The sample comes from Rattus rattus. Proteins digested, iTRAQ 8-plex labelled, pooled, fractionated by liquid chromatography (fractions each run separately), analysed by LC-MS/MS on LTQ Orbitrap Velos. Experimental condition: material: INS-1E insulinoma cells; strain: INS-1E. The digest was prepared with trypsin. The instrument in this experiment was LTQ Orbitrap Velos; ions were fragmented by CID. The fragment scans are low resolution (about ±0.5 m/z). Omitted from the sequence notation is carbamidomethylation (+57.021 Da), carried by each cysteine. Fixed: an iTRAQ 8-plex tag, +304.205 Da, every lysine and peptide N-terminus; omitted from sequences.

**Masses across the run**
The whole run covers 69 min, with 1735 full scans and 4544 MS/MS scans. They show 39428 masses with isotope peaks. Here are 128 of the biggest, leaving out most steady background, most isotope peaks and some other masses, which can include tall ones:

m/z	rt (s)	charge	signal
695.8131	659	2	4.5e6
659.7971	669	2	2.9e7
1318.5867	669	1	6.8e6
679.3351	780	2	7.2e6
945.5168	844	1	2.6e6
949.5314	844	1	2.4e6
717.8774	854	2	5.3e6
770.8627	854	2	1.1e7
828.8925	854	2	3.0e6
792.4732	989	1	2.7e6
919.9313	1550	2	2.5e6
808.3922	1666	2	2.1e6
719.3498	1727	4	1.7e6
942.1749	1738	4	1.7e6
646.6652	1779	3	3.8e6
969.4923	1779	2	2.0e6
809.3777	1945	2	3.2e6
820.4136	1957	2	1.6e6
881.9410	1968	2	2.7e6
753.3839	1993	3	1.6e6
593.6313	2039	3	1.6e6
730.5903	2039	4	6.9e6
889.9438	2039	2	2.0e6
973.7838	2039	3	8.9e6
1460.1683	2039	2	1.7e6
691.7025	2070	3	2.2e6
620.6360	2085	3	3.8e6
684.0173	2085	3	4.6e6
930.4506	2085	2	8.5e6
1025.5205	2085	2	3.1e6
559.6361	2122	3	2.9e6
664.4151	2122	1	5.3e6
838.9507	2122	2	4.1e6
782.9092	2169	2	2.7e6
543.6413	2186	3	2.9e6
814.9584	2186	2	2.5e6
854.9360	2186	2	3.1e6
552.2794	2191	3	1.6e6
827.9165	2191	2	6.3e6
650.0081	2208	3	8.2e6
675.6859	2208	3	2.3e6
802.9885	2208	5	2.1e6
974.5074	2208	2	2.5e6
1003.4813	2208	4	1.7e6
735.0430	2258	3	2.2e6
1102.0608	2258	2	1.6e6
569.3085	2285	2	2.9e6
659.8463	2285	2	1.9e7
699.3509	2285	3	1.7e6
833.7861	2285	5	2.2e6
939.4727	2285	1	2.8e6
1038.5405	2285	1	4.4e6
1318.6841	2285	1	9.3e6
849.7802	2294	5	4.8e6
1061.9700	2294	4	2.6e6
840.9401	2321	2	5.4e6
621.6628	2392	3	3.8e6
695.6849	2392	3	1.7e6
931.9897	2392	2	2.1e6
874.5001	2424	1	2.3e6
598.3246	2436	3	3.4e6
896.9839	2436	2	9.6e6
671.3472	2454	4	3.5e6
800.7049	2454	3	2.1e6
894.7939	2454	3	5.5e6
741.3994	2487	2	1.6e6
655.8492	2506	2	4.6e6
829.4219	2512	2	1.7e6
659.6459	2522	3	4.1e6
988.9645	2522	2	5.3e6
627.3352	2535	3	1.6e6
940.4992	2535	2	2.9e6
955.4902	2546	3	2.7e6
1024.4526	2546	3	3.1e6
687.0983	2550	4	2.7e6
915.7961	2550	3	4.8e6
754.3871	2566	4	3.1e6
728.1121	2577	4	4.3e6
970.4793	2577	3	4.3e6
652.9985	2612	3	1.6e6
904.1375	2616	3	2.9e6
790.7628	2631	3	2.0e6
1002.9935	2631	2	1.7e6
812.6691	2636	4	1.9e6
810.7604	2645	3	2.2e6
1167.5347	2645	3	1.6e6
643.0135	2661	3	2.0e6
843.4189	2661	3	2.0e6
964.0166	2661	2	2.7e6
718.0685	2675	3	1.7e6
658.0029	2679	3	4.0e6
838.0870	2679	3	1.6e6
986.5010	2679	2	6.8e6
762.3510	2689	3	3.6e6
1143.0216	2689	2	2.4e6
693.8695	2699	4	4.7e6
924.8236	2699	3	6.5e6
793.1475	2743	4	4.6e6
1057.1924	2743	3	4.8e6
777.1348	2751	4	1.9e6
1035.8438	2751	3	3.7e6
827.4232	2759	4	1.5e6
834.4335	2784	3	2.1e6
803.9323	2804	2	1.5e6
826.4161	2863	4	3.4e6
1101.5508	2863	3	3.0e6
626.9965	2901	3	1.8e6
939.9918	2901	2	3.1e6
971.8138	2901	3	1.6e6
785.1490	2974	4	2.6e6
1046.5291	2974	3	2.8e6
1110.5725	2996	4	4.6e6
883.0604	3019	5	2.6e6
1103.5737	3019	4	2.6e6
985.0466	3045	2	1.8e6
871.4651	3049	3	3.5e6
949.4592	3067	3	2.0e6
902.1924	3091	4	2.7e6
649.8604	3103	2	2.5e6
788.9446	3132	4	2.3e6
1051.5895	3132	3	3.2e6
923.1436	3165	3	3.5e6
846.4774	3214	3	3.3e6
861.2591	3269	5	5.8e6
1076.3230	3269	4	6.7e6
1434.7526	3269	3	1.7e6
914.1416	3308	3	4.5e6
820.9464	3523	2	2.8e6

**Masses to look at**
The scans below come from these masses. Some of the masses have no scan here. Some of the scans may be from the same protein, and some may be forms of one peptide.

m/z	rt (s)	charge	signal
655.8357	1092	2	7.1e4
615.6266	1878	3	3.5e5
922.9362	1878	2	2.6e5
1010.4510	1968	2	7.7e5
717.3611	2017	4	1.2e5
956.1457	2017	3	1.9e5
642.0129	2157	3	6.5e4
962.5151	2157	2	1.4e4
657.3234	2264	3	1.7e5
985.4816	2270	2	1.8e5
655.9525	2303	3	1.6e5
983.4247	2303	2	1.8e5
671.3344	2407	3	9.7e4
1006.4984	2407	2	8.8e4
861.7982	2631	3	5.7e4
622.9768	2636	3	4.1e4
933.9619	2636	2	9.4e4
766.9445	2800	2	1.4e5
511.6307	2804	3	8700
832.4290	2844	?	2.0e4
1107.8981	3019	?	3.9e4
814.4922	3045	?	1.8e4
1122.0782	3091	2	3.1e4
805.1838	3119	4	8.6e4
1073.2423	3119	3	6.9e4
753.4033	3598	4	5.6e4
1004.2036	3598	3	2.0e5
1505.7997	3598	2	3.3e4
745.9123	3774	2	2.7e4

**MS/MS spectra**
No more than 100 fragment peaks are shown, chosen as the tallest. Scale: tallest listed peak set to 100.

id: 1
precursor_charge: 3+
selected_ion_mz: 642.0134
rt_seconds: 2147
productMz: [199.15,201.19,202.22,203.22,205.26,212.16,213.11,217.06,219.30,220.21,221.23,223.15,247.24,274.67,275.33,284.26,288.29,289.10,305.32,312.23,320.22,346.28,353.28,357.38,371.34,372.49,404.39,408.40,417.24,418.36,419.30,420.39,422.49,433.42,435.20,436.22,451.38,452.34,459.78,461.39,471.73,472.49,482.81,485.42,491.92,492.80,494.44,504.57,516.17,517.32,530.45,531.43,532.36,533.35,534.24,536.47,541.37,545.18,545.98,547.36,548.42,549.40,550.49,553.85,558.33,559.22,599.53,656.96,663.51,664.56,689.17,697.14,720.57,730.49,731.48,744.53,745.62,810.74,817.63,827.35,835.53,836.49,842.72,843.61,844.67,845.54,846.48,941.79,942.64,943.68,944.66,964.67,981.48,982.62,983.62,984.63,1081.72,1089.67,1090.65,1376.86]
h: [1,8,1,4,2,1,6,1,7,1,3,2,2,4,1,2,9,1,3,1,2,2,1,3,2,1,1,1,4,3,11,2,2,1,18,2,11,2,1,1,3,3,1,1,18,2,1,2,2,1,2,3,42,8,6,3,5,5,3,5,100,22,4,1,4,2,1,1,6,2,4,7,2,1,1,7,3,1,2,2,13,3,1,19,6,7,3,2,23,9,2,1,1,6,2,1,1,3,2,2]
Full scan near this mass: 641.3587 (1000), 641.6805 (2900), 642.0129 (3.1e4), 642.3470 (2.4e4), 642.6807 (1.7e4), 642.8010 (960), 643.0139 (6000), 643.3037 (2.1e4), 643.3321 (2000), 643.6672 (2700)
Assigned peaks:
y2 548.42
b2 532.36
b6 942.64
y2 iso1 549.40
b5 843.61
y6++ 491.92
y5 835.53
y1 451.38
b1 419.30
b6 iso1 943.68
b2 iso1 533.35
b4 744.53
y10++ 697.14
b5 iso1 844.67
y6 982.62
y3 663.51
y7++ 541.37
b4 iso1 745.62
y5 iso1 836.49
y2-NH3 531.43
b7 1089.67
b7-H2O++ 536.47
y2-H2O 530.45
y1 iso1 452.34
b7 iso1 1090.65
y4 720.57
y3 iso1 664.56
y6 iso1 983.62
b1 iso1 420.39
Proposed peptides:
1) NLPDVVM[Oxidation]N[Deamidated]GDPK [very high]
Protein: Cysteine desulfurase (Nfs1, Q99P39, Rattus norvegicus)

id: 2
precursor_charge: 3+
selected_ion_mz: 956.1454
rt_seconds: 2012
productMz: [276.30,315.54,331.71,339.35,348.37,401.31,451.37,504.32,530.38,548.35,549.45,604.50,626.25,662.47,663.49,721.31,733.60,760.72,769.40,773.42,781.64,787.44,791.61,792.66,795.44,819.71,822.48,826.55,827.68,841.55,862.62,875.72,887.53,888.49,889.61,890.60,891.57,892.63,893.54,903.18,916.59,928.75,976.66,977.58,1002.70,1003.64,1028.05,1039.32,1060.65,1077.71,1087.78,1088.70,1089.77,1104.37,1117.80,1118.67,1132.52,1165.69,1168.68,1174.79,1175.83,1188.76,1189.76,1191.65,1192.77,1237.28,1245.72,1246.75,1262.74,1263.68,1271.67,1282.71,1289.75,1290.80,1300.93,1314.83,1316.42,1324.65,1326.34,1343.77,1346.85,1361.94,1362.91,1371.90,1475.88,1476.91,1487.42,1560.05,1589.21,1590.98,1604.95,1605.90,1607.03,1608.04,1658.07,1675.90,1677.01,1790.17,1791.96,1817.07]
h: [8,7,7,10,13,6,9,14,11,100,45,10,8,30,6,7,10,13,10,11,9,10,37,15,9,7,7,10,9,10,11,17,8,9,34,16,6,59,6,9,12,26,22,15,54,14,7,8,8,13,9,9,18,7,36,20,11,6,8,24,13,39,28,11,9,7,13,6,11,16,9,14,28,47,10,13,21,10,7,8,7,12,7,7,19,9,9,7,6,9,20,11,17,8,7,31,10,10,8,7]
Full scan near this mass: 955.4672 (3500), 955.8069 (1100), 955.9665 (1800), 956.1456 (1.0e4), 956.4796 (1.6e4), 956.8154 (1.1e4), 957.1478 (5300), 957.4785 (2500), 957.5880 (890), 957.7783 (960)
Assigned peaks:
y2 548.35
b8 1002.70
y2 iso1 549.45
b10 1188.76
y4 791.61
b9 1117.80
b7 889.61
b15 1675.90
y3 662.47
b10 iso1 1189.76
b11 1289.75
y6 976.66
b9 iso1 1118.67
b14 1604.95
b13 1475.88
a9 1089.77
y14++ 875.72
b7 iso1 890.60
y4 iso1 792.66
y6 iso1 977.58
b2 504.32
b8 iso1 1003.64
y7 1077.71
a1 348.37
y5 862.62
b14 iso1 1605.90
y9 1262.74
y8 1191.65
b15 iso1 1677.01
b5 733.60
y1 451.37
y8 iso1 1192.77
b13 iso1 1476.91
y7-NH3 1060.65
y17++ 1039.32
y22-H2O++ 1237.28
b12 1346.85
y3 iso1 663.49
Proposed peptides:
1) AQGGDGVLDATGEEANTNAENPK [very high]
Protein: RNA helicase (Dhx57, A0A0G2JZH9, Rattus norvegicus)

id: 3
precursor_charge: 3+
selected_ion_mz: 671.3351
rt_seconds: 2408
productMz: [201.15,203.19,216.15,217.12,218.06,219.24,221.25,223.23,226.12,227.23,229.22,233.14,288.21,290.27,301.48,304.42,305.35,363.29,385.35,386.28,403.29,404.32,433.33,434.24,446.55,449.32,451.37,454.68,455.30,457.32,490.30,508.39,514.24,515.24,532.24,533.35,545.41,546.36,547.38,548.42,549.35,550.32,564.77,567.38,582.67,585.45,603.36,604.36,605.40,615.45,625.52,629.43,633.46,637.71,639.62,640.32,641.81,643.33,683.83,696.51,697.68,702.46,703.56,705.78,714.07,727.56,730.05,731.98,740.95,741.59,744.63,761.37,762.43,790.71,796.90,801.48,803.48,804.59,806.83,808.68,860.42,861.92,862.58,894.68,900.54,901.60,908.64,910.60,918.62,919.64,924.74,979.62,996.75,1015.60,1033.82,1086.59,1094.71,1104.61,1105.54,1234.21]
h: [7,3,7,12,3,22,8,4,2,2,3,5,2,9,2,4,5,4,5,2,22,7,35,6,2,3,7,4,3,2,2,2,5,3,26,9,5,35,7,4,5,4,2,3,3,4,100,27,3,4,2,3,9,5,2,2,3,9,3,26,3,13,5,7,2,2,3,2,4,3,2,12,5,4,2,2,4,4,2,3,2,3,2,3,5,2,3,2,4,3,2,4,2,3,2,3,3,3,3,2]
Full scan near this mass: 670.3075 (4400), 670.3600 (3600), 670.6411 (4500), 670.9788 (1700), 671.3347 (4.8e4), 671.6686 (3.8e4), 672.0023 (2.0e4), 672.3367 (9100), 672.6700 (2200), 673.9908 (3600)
Assigned peaks:
y5 603.36
b2 546.36
b1 433.33
y5 iso1 604.36
b10-H2O++ 696.51
y4 532.24
y3 403.29
y6 702.46
b1++ 217.12
b4 761.37
y4 iso1 533.35
b3 633.46
y2 290.27
b2 iso1 547.38
y3 iso1 404.32
b1 iso1 434.24
y6 iso1 703.56
b4 iso1 762.43
y7 803.48
b6 979.62
b3-H2O 615.45
y10 1104.61
Proposed peptides:
1) QISQM[Oxidation]ADDTVAELDR [very high]
Protein: Ribosome-recycling factor, mitochondrial (Mrrf, Q5RKI9, Rattus norvegicus)

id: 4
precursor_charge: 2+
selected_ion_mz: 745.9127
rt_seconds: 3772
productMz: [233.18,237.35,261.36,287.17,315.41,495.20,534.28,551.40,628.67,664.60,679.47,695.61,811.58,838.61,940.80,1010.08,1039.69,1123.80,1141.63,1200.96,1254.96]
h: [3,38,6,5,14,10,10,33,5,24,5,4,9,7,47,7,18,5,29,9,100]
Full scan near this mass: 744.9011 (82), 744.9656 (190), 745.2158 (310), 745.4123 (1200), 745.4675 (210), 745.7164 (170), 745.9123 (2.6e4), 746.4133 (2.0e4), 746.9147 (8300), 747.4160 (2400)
Assigned peaks:
b8 1254.96
b5 940.80
y2 237.35
y5 551.40
b7 1141.63
y6 664.60
y9 1039.69
y5-NH3 534.28
y7 811.58
b7-H2O 1123.80
Proposed peptides:
1) FLDFISNIFA [very high]
Protein: Phosphatidylinositol 5-phosphate 4-kinase type-2 gamma (Pip4k2c, O88370, Rattus norvegicus)

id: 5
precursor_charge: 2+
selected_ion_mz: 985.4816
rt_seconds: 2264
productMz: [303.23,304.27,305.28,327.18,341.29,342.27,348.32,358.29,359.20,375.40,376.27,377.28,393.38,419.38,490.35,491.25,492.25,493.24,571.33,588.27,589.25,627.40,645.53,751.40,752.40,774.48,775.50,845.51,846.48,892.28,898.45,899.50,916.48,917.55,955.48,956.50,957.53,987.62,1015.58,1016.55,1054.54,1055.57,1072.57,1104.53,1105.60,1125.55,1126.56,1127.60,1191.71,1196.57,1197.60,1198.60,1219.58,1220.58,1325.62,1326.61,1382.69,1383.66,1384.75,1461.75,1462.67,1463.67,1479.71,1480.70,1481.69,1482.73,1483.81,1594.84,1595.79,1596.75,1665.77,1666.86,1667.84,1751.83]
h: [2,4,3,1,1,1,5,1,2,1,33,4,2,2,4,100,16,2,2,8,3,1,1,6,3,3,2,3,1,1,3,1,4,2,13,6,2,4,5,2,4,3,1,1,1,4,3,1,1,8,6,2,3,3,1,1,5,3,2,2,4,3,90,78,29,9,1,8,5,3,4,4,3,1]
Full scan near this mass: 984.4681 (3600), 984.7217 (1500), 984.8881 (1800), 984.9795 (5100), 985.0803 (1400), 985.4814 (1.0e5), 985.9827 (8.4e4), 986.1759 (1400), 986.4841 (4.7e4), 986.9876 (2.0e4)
Assigned peaks:
y4 or b2 491.25
y14 1479.71
y14 iso1 1480.70
b1 or y3 376.27
y8 955.48
y11 1196.57
b13 or y15 1594.84
y5 or b3 588.27
y6 751.40
y11 iso1 1197.60
y8 iso1 956.50
a1 348.32
b8 1015.58
b7 916.48
y10 1125.55
a8 987.62
y14-NH3 1462.67
b6 845.51
b5 774.48
b10 1219.58
y10 iso1 1126.56
b10 iso1 1220.58
y14-NH3 iso1 1463.67
y6 iso1 752.40
b8 iso1 1016.55
y3-NH3 359.20
b7 iso1 917.55
b9 1072.57
b6 iso1 846.48
b4-H2O 627.40
Proposed peptides:
1) ADPGEAAVGFYPDNSR [very high]
Protein: Ankyrin repeat and LEM domain-containing protein 2 (Ankle2, Q7TP65, Rattus norvegicus)

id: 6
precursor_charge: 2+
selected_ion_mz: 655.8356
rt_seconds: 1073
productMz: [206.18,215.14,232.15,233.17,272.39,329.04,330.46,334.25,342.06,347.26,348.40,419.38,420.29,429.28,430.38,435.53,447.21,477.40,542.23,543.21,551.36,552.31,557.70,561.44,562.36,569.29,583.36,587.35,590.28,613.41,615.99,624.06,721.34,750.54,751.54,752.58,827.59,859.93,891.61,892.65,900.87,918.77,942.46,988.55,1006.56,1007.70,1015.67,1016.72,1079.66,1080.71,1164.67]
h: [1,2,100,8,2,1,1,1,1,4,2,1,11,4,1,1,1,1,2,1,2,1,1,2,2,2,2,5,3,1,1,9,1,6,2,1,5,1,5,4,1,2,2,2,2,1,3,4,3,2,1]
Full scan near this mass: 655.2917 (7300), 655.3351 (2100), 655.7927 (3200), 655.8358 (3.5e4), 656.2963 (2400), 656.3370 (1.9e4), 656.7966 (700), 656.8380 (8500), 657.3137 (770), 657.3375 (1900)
Assigned peaks: none
Proposed peptides: none found

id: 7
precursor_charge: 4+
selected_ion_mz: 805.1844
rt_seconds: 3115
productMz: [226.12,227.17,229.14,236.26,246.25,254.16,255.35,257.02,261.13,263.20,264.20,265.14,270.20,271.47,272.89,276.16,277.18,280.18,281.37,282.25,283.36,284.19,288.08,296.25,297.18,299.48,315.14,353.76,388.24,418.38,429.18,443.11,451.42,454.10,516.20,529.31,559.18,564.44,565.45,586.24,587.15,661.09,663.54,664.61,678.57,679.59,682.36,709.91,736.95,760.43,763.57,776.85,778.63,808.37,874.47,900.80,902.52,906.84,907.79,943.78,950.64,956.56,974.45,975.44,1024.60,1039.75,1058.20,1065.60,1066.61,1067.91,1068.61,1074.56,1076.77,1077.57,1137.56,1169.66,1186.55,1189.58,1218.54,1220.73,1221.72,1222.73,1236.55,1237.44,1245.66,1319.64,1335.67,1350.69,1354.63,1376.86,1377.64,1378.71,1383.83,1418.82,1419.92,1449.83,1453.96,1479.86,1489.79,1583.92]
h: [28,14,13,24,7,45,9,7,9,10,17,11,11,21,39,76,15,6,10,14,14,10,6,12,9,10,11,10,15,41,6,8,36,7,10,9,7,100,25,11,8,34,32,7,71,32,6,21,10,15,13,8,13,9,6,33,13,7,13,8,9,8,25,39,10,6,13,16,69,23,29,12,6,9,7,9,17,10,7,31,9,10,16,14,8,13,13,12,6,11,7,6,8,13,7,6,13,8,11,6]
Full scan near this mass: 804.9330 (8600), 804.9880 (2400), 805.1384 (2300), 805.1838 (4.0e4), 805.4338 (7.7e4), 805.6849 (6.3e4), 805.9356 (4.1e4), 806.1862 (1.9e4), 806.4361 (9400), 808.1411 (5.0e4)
Assigned peaks:
y2 564.44
b3 678.57
b6 1066.61
b1 418.38
y1 451.42
y13++ 900.80
b3 iso1 679.59
y3 663.54
b8 1220.73
a4 763.57
b10 1418.82
y3 iso1 664.61
b10 iso1 1419.92
y17++ 1076.77
Proposed peptides:
1) IFLIDCPGVVYPSEDSETDIVLK [very high]
Protein: Nucleolar GTP-binding protein 2 (Gnl2, F7ENI9, Rattus norvegicus)

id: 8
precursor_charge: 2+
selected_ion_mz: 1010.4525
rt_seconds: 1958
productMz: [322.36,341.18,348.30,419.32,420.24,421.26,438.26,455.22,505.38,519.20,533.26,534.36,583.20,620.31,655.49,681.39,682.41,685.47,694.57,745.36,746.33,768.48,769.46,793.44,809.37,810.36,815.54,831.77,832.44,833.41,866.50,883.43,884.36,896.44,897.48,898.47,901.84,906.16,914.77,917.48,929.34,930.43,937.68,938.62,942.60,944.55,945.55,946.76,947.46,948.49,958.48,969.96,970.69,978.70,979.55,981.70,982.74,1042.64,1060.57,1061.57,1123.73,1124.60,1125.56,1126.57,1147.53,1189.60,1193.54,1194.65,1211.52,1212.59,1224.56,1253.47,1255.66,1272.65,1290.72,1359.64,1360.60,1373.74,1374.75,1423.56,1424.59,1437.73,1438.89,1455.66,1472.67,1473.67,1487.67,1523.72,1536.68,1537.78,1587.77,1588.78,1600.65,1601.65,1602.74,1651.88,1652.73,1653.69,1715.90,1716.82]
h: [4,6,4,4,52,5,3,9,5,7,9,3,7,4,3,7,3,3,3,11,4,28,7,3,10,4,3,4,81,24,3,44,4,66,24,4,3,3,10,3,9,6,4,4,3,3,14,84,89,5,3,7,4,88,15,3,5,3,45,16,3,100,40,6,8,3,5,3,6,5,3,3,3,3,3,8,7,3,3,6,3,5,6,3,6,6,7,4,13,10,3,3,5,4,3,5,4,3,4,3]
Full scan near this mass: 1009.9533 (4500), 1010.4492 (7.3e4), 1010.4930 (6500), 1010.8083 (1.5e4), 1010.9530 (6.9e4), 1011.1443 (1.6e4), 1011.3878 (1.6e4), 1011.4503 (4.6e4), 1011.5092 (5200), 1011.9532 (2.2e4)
Assigned peaks:
y9 or b7 1124.60
y7 or b5 896.44
b1 420.24
y6 809.37
b2 533.26
y12 1487.67
y4 583.20
b8 1211.52
b10 iso1 1438.89
b10 1437.73
a2 505.38
y13 1600.65
b8-H2O 1193.54
b1 iso1 421.26
b8 iso1 1212.59
b3 620.31
y13 iso1 1601.65
y6 iso1 810.36
a11 1523.72
b2 iso1 534.36
b9-H2O 1290.72
b8-H2O iso1 1194.65
y10 1253.47
Proposed peptides:
1) DISM[Oxidation]EIDSPENM[Dioxidation]MR [low]
2) DISM[Oxidation]EIDSPENMM[Dioxidation]R [very low]
Protein: Coiled-coil domain containing 6 (Ccdc6, D4AEK9, Rattus norvegicus)

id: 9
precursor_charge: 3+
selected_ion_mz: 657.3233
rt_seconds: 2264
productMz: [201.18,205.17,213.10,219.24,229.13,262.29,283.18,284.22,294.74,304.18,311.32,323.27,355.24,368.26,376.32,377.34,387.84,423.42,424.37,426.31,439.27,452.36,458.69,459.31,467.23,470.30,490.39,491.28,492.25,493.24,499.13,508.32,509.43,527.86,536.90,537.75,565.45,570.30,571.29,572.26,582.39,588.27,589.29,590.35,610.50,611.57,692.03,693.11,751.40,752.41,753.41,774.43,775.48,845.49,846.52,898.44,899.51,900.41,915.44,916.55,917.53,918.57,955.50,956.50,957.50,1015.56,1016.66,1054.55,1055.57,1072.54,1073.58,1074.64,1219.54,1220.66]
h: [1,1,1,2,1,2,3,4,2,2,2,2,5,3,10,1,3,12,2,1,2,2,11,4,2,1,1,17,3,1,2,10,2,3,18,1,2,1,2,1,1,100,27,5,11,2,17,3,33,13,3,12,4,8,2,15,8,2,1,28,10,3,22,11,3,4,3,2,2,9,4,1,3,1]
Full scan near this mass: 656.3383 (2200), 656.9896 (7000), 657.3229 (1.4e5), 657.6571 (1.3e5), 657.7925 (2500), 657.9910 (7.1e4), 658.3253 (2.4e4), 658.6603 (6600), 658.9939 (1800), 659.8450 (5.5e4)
Same neutral mass as scan 5, at another charge and at about the same time. The peaks in common include that scan's b5, b6, b7, b8, b9, b10, y6 and y8.
Assigned peaks:
y5 588.27
y6 751.40
b7 916.55
y5 iso1 589.29
y8 955.50
b9++ 536.90
y4 or b2 491.28
y13++ or b11++ 692.03
y7 898.44
y6 iso1 752.41
b5 774.43
b6++ 423.42
b10++ 610.50
b7++ 458.69
y8 iso1 956.50
b8++ 508.32
b7 iso1 917.53
b1 or y3 376.32
b9 1072.54
y7 iso1 899.51
b6 845.49
b8 1015.56
b9 iso1 1073.58
b5 iso1 775.48
b10 1219.54
b8 iso1 1016.66
y9 1054.55
b6 iso1 846.52
y5-NH3 571.29
y9 iso1 1055.57
b10 iso1 1220.66
y5-NH3 iso1 572.26
Proposed peptides:
1) ADPGEAAVGFYPDNSR [very high]
Protein: Ankyrin repeat and LEM domain-containing protein 2 (Ankle2, Q7TP65, Rattus norvegicus)

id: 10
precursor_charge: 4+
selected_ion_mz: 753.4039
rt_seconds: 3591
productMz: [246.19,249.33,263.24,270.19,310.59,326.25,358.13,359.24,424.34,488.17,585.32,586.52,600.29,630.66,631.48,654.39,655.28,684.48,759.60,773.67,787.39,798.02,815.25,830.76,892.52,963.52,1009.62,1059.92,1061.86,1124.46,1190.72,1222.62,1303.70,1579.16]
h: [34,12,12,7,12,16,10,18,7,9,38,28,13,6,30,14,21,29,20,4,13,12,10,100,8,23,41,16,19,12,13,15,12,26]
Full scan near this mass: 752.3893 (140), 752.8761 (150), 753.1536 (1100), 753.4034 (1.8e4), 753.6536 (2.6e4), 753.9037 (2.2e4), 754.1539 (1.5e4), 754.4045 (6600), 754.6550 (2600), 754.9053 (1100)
Assigned peaks:
b5 830.76
y9 1009.62
y5 585.32
y2 246.19
y6 684.48
y3 359.24
b8 1190.72
b9 1303.70
y4 488.17
b3 630.66
Proposed peptides:
1) VLLSICSLLCDPNPDDPLVPEIAR [very high]
Protein: Ubiquitin-conjugating enzyme E2 D3 (Ube2d3, P61078, Rattus norvegicus) (or a close relative)

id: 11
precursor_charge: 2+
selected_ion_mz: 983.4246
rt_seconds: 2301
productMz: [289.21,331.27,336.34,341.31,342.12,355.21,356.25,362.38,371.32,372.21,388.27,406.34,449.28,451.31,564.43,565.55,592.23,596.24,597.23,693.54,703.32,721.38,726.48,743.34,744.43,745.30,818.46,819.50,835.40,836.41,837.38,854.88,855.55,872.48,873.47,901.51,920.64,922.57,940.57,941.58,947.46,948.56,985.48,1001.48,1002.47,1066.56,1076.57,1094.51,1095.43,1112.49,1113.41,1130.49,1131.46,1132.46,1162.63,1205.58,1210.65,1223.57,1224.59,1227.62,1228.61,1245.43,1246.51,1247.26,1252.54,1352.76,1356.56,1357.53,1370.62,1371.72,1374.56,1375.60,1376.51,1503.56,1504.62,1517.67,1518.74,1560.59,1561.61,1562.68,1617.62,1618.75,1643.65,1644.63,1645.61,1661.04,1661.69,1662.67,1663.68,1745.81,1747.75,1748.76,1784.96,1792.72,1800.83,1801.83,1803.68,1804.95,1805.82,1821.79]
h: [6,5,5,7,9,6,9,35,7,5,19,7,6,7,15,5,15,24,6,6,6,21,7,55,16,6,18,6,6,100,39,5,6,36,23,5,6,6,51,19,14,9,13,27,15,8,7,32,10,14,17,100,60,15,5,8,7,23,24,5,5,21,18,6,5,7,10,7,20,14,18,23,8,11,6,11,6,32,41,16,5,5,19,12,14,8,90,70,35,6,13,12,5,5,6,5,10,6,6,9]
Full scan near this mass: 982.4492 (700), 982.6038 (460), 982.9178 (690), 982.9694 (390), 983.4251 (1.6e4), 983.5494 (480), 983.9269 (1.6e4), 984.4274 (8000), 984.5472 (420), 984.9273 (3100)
Assigned peaks:
y8 1130.49
b5 836.41
y8 iso1 1131.46
y5 743.34
b5 iso1 837.38
y6 872.48
b7 1094.51
y12 1560.59
y7 1001.48
y4 596.24
b8 1223.57
y6 iso1 873.47
y9 1245.43
b4 721.38
b9 1370.62
b5-H2O 818.46
y10 1374.56
y9 iso1 1246.51
y8-NH3 1113.41
y5 iso1 744.43
b3 592.23
a3 564.43
y7 iso1 1002.47
y8-H2O 1112.49
b6-H2O 947.46
b9 iso1 1371.72
b10 1517.67
y11 1503.56
y10-H2O 1356.56
b7 iso1 1095.43
b6-H2O iso1 948.56
b8-H2O 1205.58
b1 406.34
b7-H2O 1076.57
b4-H2O 703.32
y4 iso1 597.23
y3 449.28
b5-H2O iso1 819.50
b10 iso1 1518.74
y11 iso1 1504.62
y2 289.21
y9-H2O 1227.62
y9-H2O iso1 1228.61
Proposed peptides:
1) TGEEDEEEFFCNR [very high]
Protein: E3 SUMO-protein ligase RanBP2 (Ranbp2, A0A8I5YC36, Rattus norvegicus)

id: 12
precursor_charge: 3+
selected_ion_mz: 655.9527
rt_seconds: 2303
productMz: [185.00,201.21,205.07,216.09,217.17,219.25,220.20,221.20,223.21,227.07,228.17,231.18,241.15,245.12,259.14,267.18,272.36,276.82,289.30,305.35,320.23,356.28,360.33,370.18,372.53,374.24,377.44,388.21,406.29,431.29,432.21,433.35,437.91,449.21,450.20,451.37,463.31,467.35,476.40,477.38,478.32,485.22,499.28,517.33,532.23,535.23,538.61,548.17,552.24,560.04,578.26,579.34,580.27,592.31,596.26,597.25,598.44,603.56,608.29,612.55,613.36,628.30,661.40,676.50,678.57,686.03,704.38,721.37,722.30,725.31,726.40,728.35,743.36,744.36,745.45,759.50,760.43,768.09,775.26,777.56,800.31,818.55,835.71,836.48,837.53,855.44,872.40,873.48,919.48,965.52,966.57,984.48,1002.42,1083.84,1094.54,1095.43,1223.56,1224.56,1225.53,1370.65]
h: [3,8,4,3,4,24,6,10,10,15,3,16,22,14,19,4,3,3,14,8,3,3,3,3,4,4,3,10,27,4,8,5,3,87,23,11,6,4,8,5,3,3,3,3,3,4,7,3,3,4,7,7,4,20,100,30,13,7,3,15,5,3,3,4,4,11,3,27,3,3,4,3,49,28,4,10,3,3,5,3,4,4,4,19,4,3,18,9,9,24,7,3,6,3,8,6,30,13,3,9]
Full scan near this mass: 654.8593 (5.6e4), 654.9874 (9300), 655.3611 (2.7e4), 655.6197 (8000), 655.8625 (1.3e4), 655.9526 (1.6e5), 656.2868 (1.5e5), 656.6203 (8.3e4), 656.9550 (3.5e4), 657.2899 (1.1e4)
The same neutral mass as scan 11, in a different charge state and at about the same time. Recurring here: scan 11's b7, b8, b9, y2, y3, y4, y5 and y6.
Assigned peaks:
y4 596.26
y3 449.21
y5 743.36
b8 1223.56
y4 iso1 597.25
y5 iso1 744.36
b4 721.37
b1 406.29
b6 965.52
y3 iso1 450.20
b3 592.31
b5 836.48
y6 872.40
b8++ 612.55
y2 289.30
b8 iso1 1224.56
b9++ 686.03
b10++ 759.50
y6 iso1 873.48
b9 1370.65
y3-NH3 432.21
b7 1094.54
y4-H2O 578.26
b6 iso1 966.57
b7 iso1 1095.43
b2 463.31
b5 iso1 837.53
b4 iso1 722.30
y5-H2O 725.31
Proposed peptides:
1) TGEEDEEEFFCNR [very high]
Protein: E3 SUMO-protein ligase RanBP2 (Ranbp2, A0A8I5YC36, Rattus norvegicus)

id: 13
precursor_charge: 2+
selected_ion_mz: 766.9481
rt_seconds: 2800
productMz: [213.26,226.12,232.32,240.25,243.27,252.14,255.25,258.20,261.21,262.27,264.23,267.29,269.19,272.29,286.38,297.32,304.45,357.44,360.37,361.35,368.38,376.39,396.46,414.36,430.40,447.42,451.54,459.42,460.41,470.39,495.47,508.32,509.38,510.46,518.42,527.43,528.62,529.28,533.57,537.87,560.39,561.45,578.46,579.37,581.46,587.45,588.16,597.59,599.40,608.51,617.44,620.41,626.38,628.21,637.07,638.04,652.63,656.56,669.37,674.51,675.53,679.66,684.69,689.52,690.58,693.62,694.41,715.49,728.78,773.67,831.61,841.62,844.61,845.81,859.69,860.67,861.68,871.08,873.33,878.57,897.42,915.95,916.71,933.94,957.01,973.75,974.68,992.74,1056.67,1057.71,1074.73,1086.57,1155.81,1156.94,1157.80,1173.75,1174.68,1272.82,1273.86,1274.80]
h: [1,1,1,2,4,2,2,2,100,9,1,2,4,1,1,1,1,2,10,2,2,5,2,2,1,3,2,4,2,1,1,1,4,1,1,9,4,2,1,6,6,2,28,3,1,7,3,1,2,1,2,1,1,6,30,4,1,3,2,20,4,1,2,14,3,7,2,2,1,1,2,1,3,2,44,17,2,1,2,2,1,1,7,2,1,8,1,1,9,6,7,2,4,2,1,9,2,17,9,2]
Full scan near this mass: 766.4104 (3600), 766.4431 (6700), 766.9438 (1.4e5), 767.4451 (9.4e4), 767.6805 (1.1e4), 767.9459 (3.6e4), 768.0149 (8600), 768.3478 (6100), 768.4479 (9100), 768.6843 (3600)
Assigned peaks:
y2 261.21
b6 859.69
y7 674.51
b6 iso1 860.67
b11 1272.82
b4 689.52
y3 360.37
b11 iso1 1273.86
b10 1173.75
b9-H2O 1056.67
b8 or y10 973.75
b7 916.71
b9 1074.73
b9-H2O iso1 1057.71
b1 376.39
y7 iso1 675.53
y2-H2O 243.27
b10-H2O 1155.81
y4 459.42
y7-H2O 656.56
b2 447.42
b4 iso1 690.58
y9 844.61
b10 iso1 1174.68
b10-H2O iso1 1156.94
y3 iso1 361.35
Proposed peptides:
1) AALEAVGGTVVLE [very high]
Protein: Large ribosomal subunit protein bL12m (Mrpl12, D3ZXF9, Rattus norvegicus)

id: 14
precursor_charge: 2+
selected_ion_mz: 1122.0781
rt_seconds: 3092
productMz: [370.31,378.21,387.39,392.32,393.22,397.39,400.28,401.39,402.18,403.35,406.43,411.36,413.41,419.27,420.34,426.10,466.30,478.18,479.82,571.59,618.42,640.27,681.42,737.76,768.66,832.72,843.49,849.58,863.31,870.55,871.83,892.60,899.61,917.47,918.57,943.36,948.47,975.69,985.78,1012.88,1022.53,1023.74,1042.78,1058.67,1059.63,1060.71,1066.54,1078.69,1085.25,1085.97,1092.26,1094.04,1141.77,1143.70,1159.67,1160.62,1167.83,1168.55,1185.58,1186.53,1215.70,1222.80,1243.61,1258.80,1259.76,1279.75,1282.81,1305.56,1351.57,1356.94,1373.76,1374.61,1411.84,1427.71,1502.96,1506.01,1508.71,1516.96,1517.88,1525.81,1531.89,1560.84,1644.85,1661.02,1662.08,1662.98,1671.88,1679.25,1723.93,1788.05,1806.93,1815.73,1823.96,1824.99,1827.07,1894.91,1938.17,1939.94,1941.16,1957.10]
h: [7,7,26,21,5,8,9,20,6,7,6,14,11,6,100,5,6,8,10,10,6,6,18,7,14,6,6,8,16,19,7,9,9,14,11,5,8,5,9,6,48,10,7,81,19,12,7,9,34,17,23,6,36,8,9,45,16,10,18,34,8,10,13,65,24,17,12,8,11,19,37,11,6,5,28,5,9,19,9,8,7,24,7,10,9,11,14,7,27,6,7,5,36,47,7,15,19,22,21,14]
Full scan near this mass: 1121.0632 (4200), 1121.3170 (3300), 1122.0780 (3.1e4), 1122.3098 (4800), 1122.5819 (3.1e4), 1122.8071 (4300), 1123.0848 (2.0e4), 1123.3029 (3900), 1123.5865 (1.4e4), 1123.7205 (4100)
Assigned peaks:
b1 420.34
y9 1058.67
y11 1258.80
y16 iso1 1824.99
y12 1373.76
y16 1823.96
y13 1502.96
y3 387.39
y11 iso1 1259.76
a1 392.32
y9 iso1 1059.63
b5 870.55
b8 1185.58
b9 1282.81
y12 iso1 1374.61
y15 1661.02
y5 or y10-H2O++ 571.59
y10 1159.67
y15 iso1 1662.08
b11-NH3 1508.71
b11 1525.81
y3-NH3 370.31
a12 1644.85
b7-H2O 1066.54
y16-NH3 1806.93
b10 1411.84
y7 832.72
Proposed peptides:
1) DYTGEDVTPENFLAVLR [very high]
Protein: Legumain (Lgmn, Q9R0J8, Rattus norvegicus)

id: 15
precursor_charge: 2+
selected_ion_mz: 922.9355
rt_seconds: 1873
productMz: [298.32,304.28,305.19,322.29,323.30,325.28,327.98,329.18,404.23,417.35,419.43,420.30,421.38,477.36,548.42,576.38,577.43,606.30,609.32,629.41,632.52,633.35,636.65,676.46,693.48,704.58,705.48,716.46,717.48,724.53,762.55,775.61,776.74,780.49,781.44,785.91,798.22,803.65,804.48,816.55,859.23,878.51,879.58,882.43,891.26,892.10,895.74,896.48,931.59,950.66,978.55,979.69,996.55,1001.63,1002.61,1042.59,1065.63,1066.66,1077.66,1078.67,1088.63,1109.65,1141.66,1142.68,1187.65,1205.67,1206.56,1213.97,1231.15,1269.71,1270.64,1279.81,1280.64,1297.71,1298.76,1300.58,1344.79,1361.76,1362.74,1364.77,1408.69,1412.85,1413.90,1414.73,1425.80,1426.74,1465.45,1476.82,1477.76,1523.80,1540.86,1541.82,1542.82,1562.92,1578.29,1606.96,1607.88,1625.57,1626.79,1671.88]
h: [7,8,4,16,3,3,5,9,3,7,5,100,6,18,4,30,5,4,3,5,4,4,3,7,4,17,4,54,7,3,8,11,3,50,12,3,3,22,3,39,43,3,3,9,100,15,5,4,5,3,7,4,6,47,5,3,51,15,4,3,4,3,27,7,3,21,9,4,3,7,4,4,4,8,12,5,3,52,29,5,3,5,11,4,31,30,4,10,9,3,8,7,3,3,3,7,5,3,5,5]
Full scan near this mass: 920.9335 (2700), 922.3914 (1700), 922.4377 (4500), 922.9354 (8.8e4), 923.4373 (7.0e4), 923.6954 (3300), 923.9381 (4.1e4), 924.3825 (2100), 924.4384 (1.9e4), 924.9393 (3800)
Assigned peaks:
b1 420.30
b8 1065.63
y6 780.49
y13 1425.80
b3 576.38
y13 iso1 1426.74
y9 1141.66
b6 803.65
b2 477.36
b5 704.58
b8 iso1 1066.66
y6 iso1 781.44
a6 775.61
y2 304.28
y6-H2O 762.55
y9 iso1 1142.68
y11 1269.71
y3 417.35
b1 iso1 421.38
b3 iso1 577.43
b4 633.35
a3 548.42
b5 iso1 705.48
y5 693.48
y11 iso1 1270.64
b7 950.66
y8 1042.59
b6 iso1 804.48
y13-NH3 1408.69
b12-H2O 1523.80
y7-NH3 878.51
Proposed peptides:
1) DGVGAVM[Oxidation]DSM[Oxidation]ELER [very high]
Protein: Elongation factor G, mitochondrial (Gfm1, Q07803, Rattus norvegicus)

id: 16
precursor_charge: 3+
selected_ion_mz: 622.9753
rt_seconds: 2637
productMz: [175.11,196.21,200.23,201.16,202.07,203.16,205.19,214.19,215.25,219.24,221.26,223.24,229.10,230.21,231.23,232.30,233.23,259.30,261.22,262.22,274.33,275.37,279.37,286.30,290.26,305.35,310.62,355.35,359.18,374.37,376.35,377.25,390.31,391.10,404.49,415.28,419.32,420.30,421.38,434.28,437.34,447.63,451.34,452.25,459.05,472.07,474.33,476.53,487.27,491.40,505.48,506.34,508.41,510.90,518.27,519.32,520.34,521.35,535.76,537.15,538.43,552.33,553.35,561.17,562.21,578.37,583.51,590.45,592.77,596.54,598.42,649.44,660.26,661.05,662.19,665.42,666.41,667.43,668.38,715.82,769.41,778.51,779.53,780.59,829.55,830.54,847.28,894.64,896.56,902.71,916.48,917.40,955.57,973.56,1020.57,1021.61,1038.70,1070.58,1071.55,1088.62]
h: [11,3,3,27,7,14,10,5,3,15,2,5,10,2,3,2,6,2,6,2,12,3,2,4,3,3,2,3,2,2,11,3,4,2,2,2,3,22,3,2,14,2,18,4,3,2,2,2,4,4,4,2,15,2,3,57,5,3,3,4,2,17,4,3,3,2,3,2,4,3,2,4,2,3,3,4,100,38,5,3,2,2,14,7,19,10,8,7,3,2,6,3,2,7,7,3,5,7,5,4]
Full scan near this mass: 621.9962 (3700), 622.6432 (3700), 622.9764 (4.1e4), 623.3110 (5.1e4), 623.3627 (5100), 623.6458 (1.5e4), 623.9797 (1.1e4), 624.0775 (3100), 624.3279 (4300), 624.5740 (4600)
Assigned peaks:
y5 or b3 666.41
b2 519.32
b1 420.30
y6 829.55
y4 552.33
y3++ 219.24
b4 779.53
y3 437.34
y2 274.33
y1 175.11
y6 iso1 830.54
b12++ 847.28
b5 894.64
y8 973.56
b4 iso1 780.59
y7 916.48
b2 iso1 520.34
b7 1038.70
y9 1088.62
y8++ 487.27
a2 491.40
y4 iso1 553.35
y7 iso1 917.40
y3-H2O 419.32
b1 iso1 421.38
y6++ 415.28
Proposed peptides:
1) DVFLN[Deamidated]GSYNDYVR [very high]
Protein: YTH domain-containing protein 1 (Ythdc1, Q9QY02, Rattus norvegicus)

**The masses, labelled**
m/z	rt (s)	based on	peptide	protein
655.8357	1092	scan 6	no label	-
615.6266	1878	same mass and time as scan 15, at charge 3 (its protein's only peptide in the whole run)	DGVGAVM[Oxidation]DSM[Oxidation]ELER	Gfm1 (rests on one peptide)
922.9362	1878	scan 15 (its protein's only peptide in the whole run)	DGVGAVM[Oxidation]DSM[Oxidation]ELER	Gfm1 (rests on one peptide)
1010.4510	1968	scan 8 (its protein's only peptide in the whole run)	DISM[Oxidation]EIDSPENM[Dioxidation]MR (site uncertain)	Ccdc6 (rests on one peptide)
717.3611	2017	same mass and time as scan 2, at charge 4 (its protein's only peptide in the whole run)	AQGGDGVLDATGEEANTNAENPK	Dhx57 (rests on one peptide)
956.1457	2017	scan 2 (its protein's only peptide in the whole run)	AQGGDGVLDATGEEANTNAENPK	Dhx57 (rests on one peptide)
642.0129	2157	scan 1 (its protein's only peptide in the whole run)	NLPDVVM[Oxidation]N[Deamidated]GDPK	Nfs1 (rests on one peptide)
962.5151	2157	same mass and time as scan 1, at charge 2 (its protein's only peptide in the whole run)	NLPDVVM[Oxidation]N[Deamidated]GDPK	Nfs1 (rests on one peptide)
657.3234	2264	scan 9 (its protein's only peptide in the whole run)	ADPGEAAVGFYPDNSR	Ankle2 (rests on one peptide)
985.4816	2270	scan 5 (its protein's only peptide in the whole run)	ADPGEAAVGFYPDNSR	Ankle2 (rests on one peptide)
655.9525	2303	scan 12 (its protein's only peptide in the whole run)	TGEEDEEEFFCNR	Ranbp2 (rests on one peptide)
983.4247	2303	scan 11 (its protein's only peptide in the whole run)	TGEEDEEEFFCNR	Ranbp2 (rests on one peptide)
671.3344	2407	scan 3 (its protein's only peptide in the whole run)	QISQM[Oxidation]ADDTVAELDR	Mrrf (rests on one peptide)
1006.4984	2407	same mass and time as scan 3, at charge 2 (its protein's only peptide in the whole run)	QISQM[Oxidation]ADDTVAELDR	Mrrf (rests on one peptide)
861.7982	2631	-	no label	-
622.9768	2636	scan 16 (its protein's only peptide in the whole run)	DVFLN[Deamidated]GSYNDYVR	Ythdc1 (rests on one peptide)
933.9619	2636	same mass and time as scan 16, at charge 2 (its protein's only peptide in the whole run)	DVFLN[Deamidated]GSYNDYVR	Ythdc1 (rests on one peptide)
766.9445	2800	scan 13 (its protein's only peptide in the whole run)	AALEAVGGTVVLE	Mrpl12 (rests on one peptide)
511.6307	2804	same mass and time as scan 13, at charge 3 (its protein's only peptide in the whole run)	AALEAVGGTVVLE	Mrpl12 (rests on one peptide)
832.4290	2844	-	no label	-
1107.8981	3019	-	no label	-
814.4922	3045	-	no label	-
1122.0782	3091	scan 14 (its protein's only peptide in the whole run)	DYTGEDVTPENFLAVLR	Lgmn (rests on one peptide)
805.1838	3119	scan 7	IFLIDCPGVVYPSEDSETDIVLK	Gnl2
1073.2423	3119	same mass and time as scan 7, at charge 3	IFLIDCPGVVYPSEDSETDIVLK	Gnl2
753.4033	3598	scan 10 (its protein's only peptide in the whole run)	VLLSICSLLCDPNPDDPLVPEIAR	Ube2d3 (or a close relative) (rests on one peptide)
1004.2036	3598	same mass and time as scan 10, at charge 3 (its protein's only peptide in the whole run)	VLLSICSLLCDPNPDDPLVPEIAR	Ube2d3 (or a close relative) (rests on one peptide)
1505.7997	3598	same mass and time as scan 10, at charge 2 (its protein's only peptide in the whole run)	VLLSICSLLCDPNPDDPLVPEIAR	Ube2d3 (or a close relative) (rests on one peptide)
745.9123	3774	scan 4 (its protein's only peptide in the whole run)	FLDFISNIFA	Pip4k2c (rests on one peptide)